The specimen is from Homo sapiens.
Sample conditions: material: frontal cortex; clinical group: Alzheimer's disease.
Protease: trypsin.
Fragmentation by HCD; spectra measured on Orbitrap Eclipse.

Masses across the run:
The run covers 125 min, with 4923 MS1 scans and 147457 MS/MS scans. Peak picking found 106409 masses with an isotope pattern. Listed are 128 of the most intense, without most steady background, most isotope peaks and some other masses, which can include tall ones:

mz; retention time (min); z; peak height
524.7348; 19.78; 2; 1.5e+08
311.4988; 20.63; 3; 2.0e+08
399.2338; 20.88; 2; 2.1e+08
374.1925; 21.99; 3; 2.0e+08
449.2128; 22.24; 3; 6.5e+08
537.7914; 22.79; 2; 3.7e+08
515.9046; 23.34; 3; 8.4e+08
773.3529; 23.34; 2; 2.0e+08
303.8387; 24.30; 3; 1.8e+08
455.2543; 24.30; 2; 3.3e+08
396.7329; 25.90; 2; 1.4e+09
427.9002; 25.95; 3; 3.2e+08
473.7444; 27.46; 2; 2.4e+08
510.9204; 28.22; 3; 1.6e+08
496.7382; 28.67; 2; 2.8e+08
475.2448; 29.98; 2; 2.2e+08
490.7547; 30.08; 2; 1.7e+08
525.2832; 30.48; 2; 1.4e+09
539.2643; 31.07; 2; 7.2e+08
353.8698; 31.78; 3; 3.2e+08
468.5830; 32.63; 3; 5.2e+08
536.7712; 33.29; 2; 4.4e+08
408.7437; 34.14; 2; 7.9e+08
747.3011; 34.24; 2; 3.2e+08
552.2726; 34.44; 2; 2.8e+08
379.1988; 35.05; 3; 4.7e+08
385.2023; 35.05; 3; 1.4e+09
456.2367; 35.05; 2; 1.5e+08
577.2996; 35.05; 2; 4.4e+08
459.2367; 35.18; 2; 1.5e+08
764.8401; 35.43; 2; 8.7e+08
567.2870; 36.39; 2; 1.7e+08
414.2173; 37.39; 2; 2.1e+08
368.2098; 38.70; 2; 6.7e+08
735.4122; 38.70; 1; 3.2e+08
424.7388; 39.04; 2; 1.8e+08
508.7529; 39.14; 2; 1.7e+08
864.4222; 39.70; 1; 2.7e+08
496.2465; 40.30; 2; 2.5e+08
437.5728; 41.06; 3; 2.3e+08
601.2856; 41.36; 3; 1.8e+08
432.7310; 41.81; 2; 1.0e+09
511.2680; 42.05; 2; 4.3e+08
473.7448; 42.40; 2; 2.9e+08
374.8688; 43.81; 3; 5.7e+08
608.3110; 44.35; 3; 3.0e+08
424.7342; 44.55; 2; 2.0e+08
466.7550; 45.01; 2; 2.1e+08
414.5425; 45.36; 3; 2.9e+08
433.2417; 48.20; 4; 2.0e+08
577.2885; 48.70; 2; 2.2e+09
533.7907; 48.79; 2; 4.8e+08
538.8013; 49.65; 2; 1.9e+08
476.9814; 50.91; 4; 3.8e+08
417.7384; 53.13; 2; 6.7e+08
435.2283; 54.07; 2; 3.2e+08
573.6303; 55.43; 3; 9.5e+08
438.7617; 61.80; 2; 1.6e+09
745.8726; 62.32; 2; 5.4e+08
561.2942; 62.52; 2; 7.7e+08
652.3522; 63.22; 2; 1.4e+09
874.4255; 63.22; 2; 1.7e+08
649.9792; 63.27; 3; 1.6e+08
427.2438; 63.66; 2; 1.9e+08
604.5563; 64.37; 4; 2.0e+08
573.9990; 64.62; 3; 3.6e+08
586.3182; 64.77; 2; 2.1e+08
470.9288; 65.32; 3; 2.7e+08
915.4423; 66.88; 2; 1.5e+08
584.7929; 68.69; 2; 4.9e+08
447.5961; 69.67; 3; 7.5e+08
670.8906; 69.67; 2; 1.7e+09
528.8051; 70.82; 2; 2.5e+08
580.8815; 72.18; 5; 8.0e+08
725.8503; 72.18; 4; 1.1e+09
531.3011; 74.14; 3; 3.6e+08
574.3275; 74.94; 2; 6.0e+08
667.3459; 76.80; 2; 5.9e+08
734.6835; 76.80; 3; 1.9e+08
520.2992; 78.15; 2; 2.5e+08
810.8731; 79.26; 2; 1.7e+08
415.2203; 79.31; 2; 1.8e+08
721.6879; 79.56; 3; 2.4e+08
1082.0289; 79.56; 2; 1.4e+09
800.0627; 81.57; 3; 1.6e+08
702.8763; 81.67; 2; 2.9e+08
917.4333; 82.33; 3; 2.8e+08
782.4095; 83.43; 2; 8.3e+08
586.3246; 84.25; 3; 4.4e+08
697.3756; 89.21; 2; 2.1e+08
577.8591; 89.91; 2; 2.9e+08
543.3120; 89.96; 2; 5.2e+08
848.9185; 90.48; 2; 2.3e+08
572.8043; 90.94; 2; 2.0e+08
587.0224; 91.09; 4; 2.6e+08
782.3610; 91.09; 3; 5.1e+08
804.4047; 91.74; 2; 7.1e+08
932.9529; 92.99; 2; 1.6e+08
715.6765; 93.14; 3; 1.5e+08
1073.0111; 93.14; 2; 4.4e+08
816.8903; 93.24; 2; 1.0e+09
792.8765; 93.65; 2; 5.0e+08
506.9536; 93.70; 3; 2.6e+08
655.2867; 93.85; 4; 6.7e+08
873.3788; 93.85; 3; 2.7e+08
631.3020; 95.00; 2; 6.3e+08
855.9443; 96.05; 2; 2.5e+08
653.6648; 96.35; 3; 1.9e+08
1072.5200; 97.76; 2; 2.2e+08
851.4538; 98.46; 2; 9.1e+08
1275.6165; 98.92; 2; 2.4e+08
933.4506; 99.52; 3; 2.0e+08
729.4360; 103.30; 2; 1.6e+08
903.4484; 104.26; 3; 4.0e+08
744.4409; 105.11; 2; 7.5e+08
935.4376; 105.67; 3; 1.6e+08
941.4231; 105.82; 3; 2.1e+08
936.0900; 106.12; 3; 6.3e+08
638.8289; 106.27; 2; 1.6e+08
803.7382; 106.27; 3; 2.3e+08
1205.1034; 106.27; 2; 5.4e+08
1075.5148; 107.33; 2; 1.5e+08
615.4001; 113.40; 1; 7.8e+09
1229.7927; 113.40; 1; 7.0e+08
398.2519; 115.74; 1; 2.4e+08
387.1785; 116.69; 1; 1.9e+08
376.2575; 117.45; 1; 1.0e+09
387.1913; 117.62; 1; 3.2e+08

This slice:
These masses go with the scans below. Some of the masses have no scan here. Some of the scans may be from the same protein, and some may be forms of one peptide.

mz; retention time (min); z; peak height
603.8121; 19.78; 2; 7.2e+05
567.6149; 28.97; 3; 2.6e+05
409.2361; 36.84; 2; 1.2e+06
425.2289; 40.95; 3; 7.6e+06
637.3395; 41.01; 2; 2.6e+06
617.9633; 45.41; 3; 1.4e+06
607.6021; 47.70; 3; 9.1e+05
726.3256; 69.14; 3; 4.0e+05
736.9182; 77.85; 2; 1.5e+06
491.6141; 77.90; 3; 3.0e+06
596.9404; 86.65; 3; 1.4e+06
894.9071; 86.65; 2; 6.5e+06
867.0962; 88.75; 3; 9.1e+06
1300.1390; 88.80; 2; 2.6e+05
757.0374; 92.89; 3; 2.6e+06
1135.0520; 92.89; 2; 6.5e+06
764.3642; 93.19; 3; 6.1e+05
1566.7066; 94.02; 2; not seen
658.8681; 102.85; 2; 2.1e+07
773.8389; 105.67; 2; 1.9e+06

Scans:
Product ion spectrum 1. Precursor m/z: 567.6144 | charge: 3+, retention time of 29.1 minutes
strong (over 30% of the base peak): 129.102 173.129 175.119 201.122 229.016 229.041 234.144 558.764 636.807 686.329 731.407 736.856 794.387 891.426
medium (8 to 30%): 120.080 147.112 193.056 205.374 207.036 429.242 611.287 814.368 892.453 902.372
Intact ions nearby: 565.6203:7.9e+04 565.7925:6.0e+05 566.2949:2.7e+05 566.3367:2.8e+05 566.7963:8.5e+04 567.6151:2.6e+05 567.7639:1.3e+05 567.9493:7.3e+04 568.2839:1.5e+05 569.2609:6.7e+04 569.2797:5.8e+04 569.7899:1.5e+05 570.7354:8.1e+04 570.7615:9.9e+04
Suggested sequence: LDTVLEKSEEHADSK
Match probability: 99%
Competing matches: none
Protein: Microtubule-associated protein 2 (MAP2, P11137)
Fragment ions: 129.102 = y1-H2O, 636.807 = y11++, 736.856 = y13++, 234.144 = y2, 201.122 = a2, 794.387 = y14++, 686.329 = y12++, 147.112 = y1, 429.242 = b4, 902.372 = y8

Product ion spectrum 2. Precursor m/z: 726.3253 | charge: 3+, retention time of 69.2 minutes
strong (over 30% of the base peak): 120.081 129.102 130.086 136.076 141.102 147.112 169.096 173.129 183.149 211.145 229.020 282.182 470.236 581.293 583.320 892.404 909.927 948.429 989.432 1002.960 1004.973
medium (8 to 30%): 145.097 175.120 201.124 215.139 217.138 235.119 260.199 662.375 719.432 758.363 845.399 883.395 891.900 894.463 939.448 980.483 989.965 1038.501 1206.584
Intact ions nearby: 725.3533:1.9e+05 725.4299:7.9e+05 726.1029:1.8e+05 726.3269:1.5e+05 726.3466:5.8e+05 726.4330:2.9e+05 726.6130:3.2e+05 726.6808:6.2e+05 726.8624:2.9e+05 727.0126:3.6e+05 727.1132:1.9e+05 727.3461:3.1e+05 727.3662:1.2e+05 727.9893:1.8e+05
Suggested sequence: ATGEESTQAEISC[Carbamidomethyl]ESPFLAK + a sodium ion in place of a proton (+21.982 Da) (site open)
Match probability: 40%
Competing matches: none of these (confidence 60%)
Protein: Microtubule-associated protein 2 (MAP2, P11137), if the peptide is right
Fragment ions: 129.102 = y1-H2O, 147.112 = y1, 130.086 = y1-NH3, 909.927 = y16++, 1002.960 = y18++, 120.081 = Imm-F, 145.097 = a2, 1038.501 = y9, 845.399 = y15++, 201.124 = y2-NH3, 662.375 = y6

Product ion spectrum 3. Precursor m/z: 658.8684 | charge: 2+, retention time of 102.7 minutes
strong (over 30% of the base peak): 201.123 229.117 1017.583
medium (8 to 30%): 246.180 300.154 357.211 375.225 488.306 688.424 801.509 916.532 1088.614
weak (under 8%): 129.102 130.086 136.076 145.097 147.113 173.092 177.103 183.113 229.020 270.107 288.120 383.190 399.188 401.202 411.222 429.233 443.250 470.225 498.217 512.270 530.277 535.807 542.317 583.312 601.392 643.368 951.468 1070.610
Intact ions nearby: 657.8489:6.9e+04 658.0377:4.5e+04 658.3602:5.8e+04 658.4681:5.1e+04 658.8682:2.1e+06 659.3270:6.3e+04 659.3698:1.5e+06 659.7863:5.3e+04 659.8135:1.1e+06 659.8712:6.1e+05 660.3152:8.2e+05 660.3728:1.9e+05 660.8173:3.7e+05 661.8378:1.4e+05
Suggested sequence: DLATDLSLIEVK
Match probability: 99%
Competing matches: none
Protein: Microtubule-associated protein 2 (MAP2, P11137)
Fragment ions: 201.123 = a2, 229.117 = b2, 1017.583 = y9, 1088.614 = y10, 916.532 = y8, 688.424 = y6, 801.509 = y7, 300.154 = b3, 488.306 = y4, 246.180 = y2, 375.225 = y3, 357.211 = y3-H2O, 147.113 = y1, 535.807 = y10-H2O++, 601.392 = y5, 1070.610 = y10-H2O, 130.086 = y1-NH3, 145.097 = AT-CO internal, 443.250 = SLIE internal, 173.092 = AT internal, 129.102 = y1-H2O, 401.202 = b4, 429.233 = DLSL internal, 288.120 = ATD internal, 383.190 = b4-H2O, 270.107 = ATD-H2O internal, 498.217 = b5-H2O

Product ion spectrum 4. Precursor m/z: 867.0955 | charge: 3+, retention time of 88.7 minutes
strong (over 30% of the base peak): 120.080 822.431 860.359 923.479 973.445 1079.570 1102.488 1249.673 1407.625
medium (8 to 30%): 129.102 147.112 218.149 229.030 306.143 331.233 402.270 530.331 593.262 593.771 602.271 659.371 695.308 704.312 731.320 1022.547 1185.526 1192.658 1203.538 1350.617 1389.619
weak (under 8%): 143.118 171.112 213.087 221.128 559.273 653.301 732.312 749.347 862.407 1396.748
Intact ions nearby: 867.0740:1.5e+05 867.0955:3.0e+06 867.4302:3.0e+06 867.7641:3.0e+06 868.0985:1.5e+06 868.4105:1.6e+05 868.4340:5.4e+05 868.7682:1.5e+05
Suggested sequence: KTEEAGDEIETFGLGVTYEQALAK
Match probability: 99%
Competing matches: none
Protein: Microtubule-associated protein 2 (MAP2, P11137)
Fragment ions: 1079.570 = y10, 923.479 = y8, 120.080 = Imm-F, 822.431 = y7, 1407.625 = b13, 1249.673 = y12, 860.359 = b8, 973.445 = b9, 1102.488 = b10, 1022.547 = y9, 1185.526 = b11-H2O, 129.102 = y1-H2O, 1203.538 = b11, 659.371 = y6, 593.262 = b11-H2O++, 218.149 = y2, 402.270 = y4, 731.320 = b7, 530.331 = y5, 704.312 = b13++, 602.271 = b11++, 1192.658 = y11, 331.233 = y3, 147.112 = y1, 1389.619 = b13-H2O, 695.308 = b13-H2O++, 306.143 = TFG internal, 1350.617 = b12, 559.273 = b5, 143.118 = GL-CO internal, 1396.748 = y13, 171.112 = GL internal

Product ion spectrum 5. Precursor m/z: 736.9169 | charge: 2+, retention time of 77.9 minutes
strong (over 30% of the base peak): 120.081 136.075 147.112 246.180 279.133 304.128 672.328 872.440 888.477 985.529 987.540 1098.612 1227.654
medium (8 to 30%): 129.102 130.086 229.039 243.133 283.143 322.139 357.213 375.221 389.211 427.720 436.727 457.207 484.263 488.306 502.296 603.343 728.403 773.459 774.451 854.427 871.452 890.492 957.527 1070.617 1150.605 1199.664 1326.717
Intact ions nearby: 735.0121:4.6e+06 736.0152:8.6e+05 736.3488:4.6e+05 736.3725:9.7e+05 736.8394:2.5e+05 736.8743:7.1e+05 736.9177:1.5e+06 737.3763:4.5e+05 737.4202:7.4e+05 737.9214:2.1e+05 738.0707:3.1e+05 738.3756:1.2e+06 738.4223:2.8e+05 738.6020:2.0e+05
Against scan 3, this peptide measures about 156.10 Da heavier. Recurring here: that scan's y1, y2, y3 and y4.
Suggested sequence: RDLATDLSLIEVK
Match probability: 99%
Competing matches: none
Protein: Microtubule-associated protein 2 (MAP2, P11137)
Fragment ions: 985.529 = b9, 1227.654 = b11, 147.112 = y1, 246.180 = y2, 1098.612 = b10, 672.328 = b6, 872.440 = b8, 129.102 = y1-H2O, 484.263 = b9-H2O++, 854.427 = b8-H2O, 357.213 = y3-H2O, 130.086 = y1-NH3, 1070.617 = y10-H2O, 1326.717 = b12, 427.720 = b8-H2O++, 375.221 = y3, 957.527 = a9, 1199.664 = a11, 728.403 = prec-NH3++, 488.306 = y4, 243.133 = IE internal, 436.727 = b8++

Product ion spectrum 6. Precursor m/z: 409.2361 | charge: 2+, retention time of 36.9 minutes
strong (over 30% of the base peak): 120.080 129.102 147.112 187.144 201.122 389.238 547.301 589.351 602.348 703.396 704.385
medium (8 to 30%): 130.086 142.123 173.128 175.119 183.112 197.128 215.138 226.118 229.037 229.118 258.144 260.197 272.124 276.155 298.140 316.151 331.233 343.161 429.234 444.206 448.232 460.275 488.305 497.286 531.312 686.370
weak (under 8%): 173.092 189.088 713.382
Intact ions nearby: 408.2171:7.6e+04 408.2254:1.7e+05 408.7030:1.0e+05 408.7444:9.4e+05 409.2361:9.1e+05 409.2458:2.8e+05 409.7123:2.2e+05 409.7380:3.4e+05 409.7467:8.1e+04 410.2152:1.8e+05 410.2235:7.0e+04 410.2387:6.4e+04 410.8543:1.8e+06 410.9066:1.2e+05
Suggested sequence: LDTVLEK
Match probability: 95%
Competing matches: none
Protein: Microtubule-associated protein 2 (MAP2, P11137)
Fragment ions: 704.385 = y6, 589.351 = y5, 201.122 = a2, 147.112 = y1, 389.238 = y3, 129.102 = y1-H2O, 686.370 = y6-H2O, 276.155 = y2, 229.118 = b2, 298.140 = DTV-H2O internal, 130.086 = y1-NH3, 258.144 = y2-H2O, 488.305 = y4, 429.234 = b4, 316.151 = DTV internal
Probable second peptide in the scan: ITAAEALK (2+), giving 215.138 = b2, 260.197 = y2, 331.233 = y3, 460.275 = y4, 531.312 = y5, 602.348 = y6, 703.396 = y7

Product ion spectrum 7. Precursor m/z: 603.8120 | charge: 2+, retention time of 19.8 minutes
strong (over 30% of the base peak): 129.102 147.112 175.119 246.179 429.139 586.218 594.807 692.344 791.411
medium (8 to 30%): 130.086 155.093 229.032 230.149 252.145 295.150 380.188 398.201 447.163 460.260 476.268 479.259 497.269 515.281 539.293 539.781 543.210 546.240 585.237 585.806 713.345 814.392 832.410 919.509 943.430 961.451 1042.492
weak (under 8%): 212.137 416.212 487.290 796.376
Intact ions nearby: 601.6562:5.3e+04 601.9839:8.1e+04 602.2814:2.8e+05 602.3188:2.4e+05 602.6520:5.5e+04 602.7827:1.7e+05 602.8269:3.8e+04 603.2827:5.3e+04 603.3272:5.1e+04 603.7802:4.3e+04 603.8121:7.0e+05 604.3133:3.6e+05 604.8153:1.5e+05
Suggested sequence: EGTKVSETEVK
Match probability: 99%
Competing matches: none
Protein: Microtubule-associated protein 2 (MAP2, P11137)
Fragment ions: 129.102 = y1-H2O, 594.807 = prec-H2O++, 791.411 = y7, 692.344 = y6, 147.112 = y1, 246.179 = y2, 130.086 = y1-NH3, 497.269 = b5-H2O, 961.451 = b9, 943.430 = b9-H2O, 515.281 = b5, 539.293 = y10++, 919.509 = y8, 476.268 = y4, 814.392 = b8-H2O, 460.260 = y8++, 230.149 = TK internal, 1042.492 = b10-H2O, 713.345 = b7-H2O, 832.410 = b8, 398.201 = b4-H2O, 416.212 = b4, 212.137 = TK-H2O internal

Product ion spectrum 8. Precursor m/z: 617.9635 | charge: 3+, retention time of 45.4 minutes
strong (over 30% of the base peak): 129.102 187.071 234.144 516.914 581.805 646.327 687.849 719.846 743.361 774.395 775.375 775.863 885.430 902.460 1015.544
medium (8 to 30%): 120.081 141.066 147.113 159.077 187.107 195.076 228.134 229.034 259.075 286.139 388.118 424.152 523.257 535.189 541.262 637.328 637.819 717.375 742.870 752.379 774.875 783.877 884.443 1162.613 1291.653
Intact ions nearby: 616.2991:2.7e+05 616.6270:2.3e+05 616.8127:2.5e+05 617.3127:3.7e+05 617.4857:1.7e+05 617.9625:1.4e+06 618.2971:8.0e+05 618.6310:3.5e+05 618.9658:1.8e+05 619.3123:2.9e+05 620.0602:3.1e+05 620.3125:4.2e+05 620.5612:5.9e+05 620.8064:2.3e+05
Suggested sequence: ADVQM[Oxidation]EFIQGPKEESK
Match probability: 99%
Competing matches: none
Protein: Microtubule-associated protein 2 (MAP2, P11137)
Fragment ions: 774.395 = y7, 234.144 = y2, 646.327 = y11++, 719.846 = y12++, 885.430 = y8-NH3, 129.102 = y1-H2O, 687.849 = y12-CH4SO++, 902.460 = y8, 187.071 = b2, 1015.544 = y9, 581.805 = y10++, 774.875 = y13-H2O++, 424.152 = M[Oxidation]EF internal, 1162.613 = y10, 228.134 = VQ internal, 717.375 = y6, 120.081 = Imm-F, 884.443 = y8-H2O, 159.077 = a2, 637.819 = y11-NH3++, 637.328 = y11-H2O++, 147.113 = y1, 1291.653 = y11, 286.139 = b3, 783.877 = y13++

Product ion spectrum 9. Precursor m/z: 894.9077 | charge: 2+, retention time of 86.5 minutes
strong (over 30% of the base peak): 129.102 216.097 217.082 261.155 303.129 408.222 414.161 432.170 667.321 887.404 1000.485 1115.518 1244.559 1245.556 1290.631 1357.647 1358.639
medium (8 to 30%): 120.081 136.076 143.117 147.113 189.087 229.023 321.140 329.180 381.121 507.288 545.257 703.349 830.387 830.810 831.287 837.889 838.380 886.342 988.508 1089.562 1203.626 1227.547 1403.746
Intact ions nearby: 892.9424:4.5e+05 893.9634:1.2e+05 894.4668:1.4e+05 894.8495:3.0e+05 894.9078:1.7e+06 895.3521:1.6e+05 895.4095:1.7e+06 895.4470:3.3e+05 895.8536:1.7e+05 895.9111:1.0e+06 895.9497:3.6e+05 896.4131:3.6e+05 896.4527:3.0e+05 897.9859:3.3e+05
Suggested sequence: TDSQLEDLGYC[Carbamidomethyl]VFNK
Match probability: 99%
Competing matches: none
Protein: Microtubule-associated protein 2 (MAP2, P11137)
Fragment ions: 887.404 = y7, 1245.556 = y10 M+1, 217.082 = b2, 1244.559 = y10, 408.222 = y3, 1115.518 = y9, 216.097 = SQ internal, 667.321 = y5, 1358.639 = y11 M+1, 261.155 = y2, 1357.647 = y11, 1000.485 = y8, 414.161 = b4-H2O, 432.170 = b4, 129.102 = y1-H2O, 545.257 = b5, 507.288 = y4, 830.387 = y6, 147.113 = y1, 120.081 = Imm-F, 189.087 = a2, 329.180 = SQL internal, 381.121 = GYC[Carbamidomethyl] internal, 1227.547 = y10-NH3, 136.076 = Imm-Y

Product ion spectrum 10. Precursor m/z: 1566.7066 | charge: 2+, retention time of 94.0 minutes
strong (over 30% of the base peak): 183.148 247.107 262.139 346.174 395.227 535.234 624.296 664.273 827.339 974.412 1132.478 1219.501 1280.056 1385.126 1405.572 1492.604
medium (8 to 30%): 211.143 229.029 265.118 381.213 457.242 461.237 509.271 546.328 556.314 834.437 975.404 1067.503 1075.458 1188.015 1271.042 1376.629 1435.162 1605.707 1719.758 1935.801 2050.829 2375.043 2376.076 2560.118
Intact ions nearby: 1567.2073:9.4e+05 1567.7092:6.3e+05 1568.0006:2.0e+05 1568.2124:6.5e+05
Suggested sequence: YTVPLPSPVQDSENLSGESGTFYEGTDDK
Match probability: 99%
Competing matches: none
Protein: Microtubule-associated protein 2 (MAP2, P11137)
Fragment ions: 1280.056 = y24++, 535.234 = y5, 1385.126 = y26++, 1492.604 = y14, 827.339 = y7, 1219.501 = y11, 664.273 = y6, 1405.572 = y13, 346.174 = b3-H2O, 183.148 = PL-CO internal, 395.227 = PLPS internal, 1132.478 = y10, 974.412 = y8, 262.139 = y2, 624.296 = PSPVQD internal, 247.107 = b2-H2O, 461.237 = b4, 1188.015 = y22++, 211.143 = PL internal, 1935.801 = y18, 1271.042 = y24-H2O++, 1376.629 = y26-NH3++, 1605.707 = y15, 265.118 = b2, 509.271 = PSPVQ internal, 1719.758 = y16, 2050.829 = y19, 381.213 = PSPV internal, 2375.043 = y22, 556.314 = b5-H2O, 1075.458 = y9

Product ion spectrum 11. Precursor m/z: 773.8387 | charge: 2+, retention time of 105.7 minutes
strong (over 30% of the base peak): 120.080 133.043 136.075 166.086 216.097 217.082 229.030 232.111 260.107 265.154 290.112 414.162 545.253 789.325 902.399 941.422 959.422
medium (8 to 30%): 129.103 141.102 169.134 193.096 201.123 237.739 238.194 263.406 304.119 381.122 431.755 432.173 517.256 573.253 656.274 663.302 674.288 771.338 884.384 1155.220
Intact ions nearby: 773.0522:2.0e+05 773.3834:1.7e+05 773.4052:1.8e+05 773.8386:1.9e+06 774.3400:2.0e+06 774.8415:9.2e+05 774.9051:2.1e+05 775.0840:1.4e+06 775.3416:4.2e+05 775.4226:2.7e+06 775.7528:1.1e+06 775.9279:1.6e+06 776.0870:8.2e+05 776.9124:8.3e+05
Against scan 9, this peptide measures about 242.14 Da lighter. Shared peaks include scan 9's b2, b4 and b5. Moved by the same mass: that scan's y3 to 166.086 (y1 here), y4 to 265.154 (y2 here).
Suggested sequence: TDSQLEDLGYC[Carbamidomethyl]VF
Match probability: 99%
Competing matches: none
Protein: Microtubule-associated protein 2 (MAP2, P11137)
Fragment ions: 136.075 = Imm-Y, 120.080 = Imm-F, 133.043 = Imm-C(cam), 166.086 = y1, 232.111 = C[Carbamidomethyl]V-CO internal, 260.107 = C[Carbamidomethyl]V internal, 789.325 = b7, 902.399 = b8, 959.422 = b9, 265.154 = y2, 414.162 = b4-H2O, 216.097 = SQ internal, 217.082 = b2, 545.253 = b5, 941.422 = b9-H2O, 381.122 = GYC[Carbamidomethyl] internal, 884.384 = b8-H2O, 432.173 = b4, 304.119 = b3, 674.288 = b6

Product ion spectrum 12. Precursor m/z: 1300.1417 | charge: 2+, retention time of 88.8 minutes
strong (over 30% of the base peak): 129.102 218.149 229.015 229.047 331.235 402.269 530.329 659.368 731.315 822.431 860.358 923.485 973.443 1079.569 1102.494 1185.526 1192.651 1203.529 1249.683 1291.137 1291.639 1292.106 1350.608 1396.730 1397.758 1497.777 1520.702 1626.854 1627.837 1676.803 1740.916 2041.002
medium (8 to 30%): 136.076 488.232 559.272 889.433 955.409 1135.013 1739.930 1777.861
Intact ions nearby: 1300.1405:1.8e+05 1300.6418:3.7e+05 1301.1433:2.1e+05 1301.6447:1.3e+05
Same neutral mass as scan 4, at another charge and at about the same time. The peaks in common include that scan's y5, y6, y7, y8, y10, y11, y12 and y13.
Suggested sequence: KTEEAGDEIETFGLGVTYEQALAK
Match probability: 99%
Competing matches: none
Protein: Microtubule-associated protein 2 (MAP2, P11137)
Fragment ions: 1249.683 = y12, 973.443 = b9, 731.315 = b7, 1291.639 = prec-NH3++, 1497.777 = y14, 1079.569 = y10, 923.485 = y8, 1350.608 = b12, 860.358 = b8, 1396.730 = y13, 331.235 = y3, 1102.494 = b10, 530.329 = y5, 218.149 = y2, 1626.854 = y15, 1520.702 = b14, 402.269 = y4, 659.368 = y6, 1676.803 = b16, 822.431 = y7, 1203.529 = b11, 1185.526 = b11-H2O, 2041.002 = y19, 129.102 = y1-H2O, 1291.137 = prec-H2O++, 1192.651 = y11, 559.272 = b5, 136.076 = Imm-Y, 488.232 = b4, 1739.930 = y16, 1777.861 = b17, 889.433 = b17++, 1135.013 = b21++

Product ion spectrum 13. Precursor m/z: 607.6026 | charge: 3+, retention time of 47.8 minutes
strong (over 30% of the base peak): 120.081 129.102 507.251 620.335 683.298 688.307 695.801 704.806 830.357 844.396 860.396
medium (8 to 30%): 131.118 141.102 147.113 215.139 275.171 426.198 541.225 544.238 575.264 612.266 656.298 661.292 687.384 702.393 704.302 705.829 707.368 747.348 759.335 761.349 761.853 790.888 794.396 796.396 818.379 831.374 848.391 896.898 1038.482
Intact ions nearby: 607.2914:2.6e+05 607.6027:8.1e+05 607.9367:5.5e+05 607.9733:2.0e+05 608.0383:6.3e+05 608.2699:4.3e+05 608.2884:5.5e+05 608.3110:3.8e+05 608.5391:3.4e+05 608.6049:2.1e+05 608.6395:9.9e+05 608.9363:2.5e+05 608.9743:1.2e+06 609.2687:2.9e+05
Suggested sequence: APQEADAFMGVESGHM[Oxidation]K
Match probability: 70%
Competing matches: APQEADAFM[Oxidation]GVESGHMK (confidence 25%)
The site of the modification is ambiguous.
Protein: Microtubule-associated protein 2 (MAP2, P11137)
Fragment ions under the best match: 120.081 = Imm-F, 830.357 = b8, 129.102 = y1-H2O, 683.298 = b7, 860.396 = y8, 796.396 = y8-CH4SO, 704.302 = y6, 575.264 = y5, 147.113 = y1, 541.225 = PQEAD internal, 612.266 = b6, 141.102 = a2, 426.198 = b4

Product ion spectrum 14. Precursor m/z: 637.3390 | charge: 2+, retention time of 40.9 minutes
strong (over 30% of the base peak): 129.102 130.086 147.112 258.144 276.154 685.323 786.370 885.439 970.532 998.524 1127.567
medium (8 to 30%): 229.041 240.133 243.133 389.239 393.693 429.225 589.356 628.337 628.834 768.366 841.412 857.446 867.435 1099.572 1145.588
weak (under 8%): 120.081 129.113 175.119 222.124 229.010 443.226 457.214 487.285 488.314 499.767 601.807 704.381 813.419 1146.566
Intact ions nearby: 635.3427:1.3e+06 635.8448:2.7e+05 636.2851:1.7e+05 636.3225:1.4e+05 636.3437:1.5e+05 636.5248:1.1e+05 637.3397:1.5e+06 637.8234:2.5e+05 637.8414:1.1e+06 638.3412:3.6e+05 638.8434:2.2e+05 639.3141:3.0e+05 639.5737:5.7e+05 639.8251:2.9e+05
Against scan 6, the neutral mass is about 456.21 Da heavier. Shared peaks include that scan's y1, y2, y3, y5 and y6. Moved by the same mass: that scan's b2 to 685.323 (b6 here), b4 to 885.439 (b8 here).
Suggested sequence: ANDRLDTVLEK
Match probability: 99%
Competing matches: none
Protein: Microtubule-associated protein 2 (MAP2, P11137)
Fragment ions: 885.439 = b8, 998.524 = b9, 147.112 = y1, 1127.567 = b10, 786.370 = b7, 129.102 = y1-H2O, 258.144 = y2-H2O, 276.154 = y2, 685.323 = b6, 970.532 = a9, 130.086 = y1-NH3, 857.446 = a8, 389.239 = y3, 1099.572 = a10, 628.834 = prec-NH3++, 589.356 = y5, 628.337 = prec-H2O++, 768.366 = b7-H2O, 867.435 = b8-H2O, 243.133 = LE internal, 393.693 = b7++, 457.214 = b4, 487.285 = y8++, 443.226 = b8++, 704.381 = y6, 129.113 = Imm-R, 499.767 = b9++

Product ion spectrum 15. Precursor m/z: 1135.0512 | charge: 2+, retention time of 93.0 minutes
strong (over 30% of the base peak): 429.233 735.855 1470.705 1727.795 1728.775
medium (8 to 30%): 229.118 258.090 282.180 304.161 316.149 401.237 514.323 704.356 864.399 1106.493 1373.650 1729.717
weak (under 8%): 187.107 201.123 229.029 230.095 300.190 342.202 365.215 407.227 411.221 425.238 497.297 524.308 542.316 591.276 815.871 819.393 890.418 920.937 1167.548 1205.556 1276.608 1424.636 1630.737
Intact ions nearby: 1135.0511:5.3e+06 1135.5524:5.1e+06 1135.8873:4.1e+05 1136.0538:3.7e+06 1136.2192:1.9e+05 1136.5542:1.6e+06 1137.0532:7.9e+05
Suggested sequence: LSVEIPC[Carbamidomethyl]PPAVSEADLATDER
Match probability: 99%
Competing matches: none
Protein: Microtubule-associated protein 2 (MAP2, P11137)
Fragment ions: 1727.795 = y16, 735.855 = y14++, 429.233 = b4, 1470.705 = y14, 258.090 = PC[Carbamidomethyl] internal, 316.149 = SVE internal, 282.180 = b3-H2O, 704.356 = y6, 304.161 = y2, 1106.493 = y10, 1373.650 = y13, 514.323 = a5, 864.399 = y16++, 229.118 = VE internal, 401.237 = a4, 411.221 = b4-H2O, 1630.737 = y15, 542.316 = b5, 230.095 = PC[Carbamidomethyl]-CO internal, 524.308 = b5-H2O, 1205.556 = y11, 201.123 = b2, 890.418 = y8, 187.107 = SV internal, 591.276 = y5, 342.202 = VEI internal, 365.215 = PPAV internal, 300.190 = b3, 815.871 = y15++, 1276.608 = y12, 920.937 = y17++

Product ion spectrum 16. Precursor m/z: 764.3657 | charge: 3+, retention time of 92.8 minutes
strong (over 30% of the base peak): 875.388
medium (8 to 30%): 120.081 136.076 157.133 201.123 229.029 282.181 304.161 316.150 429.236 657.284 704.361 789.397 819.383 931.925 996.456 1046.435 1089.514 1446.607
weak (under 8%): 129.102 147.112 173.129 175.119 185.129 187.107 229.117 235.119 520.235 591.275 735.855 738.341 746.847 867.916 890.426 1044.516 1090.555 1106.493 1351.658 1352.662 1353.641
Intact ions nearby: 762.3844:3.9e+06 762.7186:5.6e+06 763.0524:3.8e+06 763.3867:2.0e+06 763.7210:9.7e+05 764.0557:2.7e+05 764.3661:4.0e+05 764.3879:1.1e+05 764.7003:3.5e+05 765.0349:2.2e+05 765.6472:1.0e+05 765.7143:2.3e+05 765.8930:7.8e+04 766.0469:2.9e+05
Compared with scan 15, this peptide measures about 21.99 Da heavier. Shared peaks include scan 15's b2, b4, y2, y5, y6 and y8. Shifted by that mass, divided by the ion's charge: scan 15's y14++ to 746.847, y16++ to 875.388, y17++ to 931.925.
Suggested sequence: LSVEIPC[Carbamidomethyl]PPAVSEADLATDER + a sodium ion in place of a proton (+21.982 Da) (site open)
Match probability: 90%
Competing matches: none
Protein: Microtubule-associated protein 2 (MAP2, P11137)
Fragment ions: 875.388 = y16++, 157.133 = LA-CO internal, 304.161 = y2, 429.236 = b4, 931.925 = y17++, 996.456 = y18++, 704.361 = y6, 316.150 = SVE internal, 282.181 = b3-H2O, 819.383 = y7, 201.123 = b2, 1089.514 = y20++, 591.275 = y5, 185.129 = LA internal, 229.117 = VE internal, 175.119 = y1, 173.129 = a2, 746.847 = y14++, 520.235 = y4, 890.426 = y8, 187.107 = SV internal, 738.341 = y14-NH3++

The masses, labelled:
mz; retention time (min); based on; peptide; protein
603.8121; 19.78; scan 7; EGTKVSETEVK; MAP2
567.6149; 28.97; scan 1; LDTVLEKSEEHADSK; MAP2
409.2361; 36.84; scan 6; LDTVLEK; MAP2
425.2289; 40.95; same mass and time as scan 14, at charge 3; ANDRLDTVLEK; MAP2
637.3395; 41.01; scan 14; ANDRLDTVLEK; MAP2
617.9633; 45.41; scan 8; ADVQM[Oxidation]EFIQGPKEESK; MAP2
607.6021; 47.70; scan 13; APQEADAFMGVESGHM[Oxidation]K (site uncertain); MAP2
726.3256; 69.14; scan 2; ATGEESTQAEISC[Carbamidomethyl]ESPFLAK + a sodium ion in place of a proton (+21.982 Da) (site open) (only a guess); MAP2, if the peptide is right
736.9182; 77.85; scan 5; RDLATDLSLIEVK; MAP2
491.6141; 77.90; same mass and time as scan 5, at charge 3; RDLATDLSLIEVK; MAP2
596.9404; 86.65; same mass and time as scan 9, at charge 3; TDSQLEDLGYC[Carbamidomethyl]VFNK; MAP2
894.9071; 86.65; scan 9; TDSQLEDLGYC[Carbamidomethyl]VFNK; MAP2
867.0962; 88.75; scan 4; KTEEAGDEIETFGLGVTYEQALAK; MAP2
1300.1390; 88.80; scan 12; KTEEAGDEIETFGLGVTYEQALAK; MAP2
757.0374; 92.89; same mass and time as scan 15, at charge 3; LSVEIPC[Carbamidomethyl]PPAVSEADLATDER; MAP2
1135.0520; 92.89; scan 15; LSVEIPC[Carbamidomethyl]PPAVSEADLATDER; MAP2
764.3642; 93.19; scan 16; LSVEIPC[Carbamidomethyl]PPAVSEADLATDER with a sodium ion in place of a proton (+21.982 Da); the site is not settled; MAP2
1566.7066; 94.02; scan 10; YTVPLPSPVQDSENLSGESGTFYEGTDDK; MAP2
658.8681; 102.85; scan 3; DLATDLSLIEVK; MAP2
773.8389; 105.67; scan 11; TDSQLEDLGYC[Carbamidomethyl]VF; MAP2

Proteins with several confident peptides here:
- Scans 1, 3, 4, 5, 6, 7, 8, 9, 10, 11, 12, 13, 14, 15 and 16: 13 peptides of Microtubule-associated protein 2 (MAP2, P11137). These scans cover residues 860-903, 906-918, 956-974, 979-1002, 1084-1111 and 1169-1205 of its 1827 residues. Scan 2 may belong here too.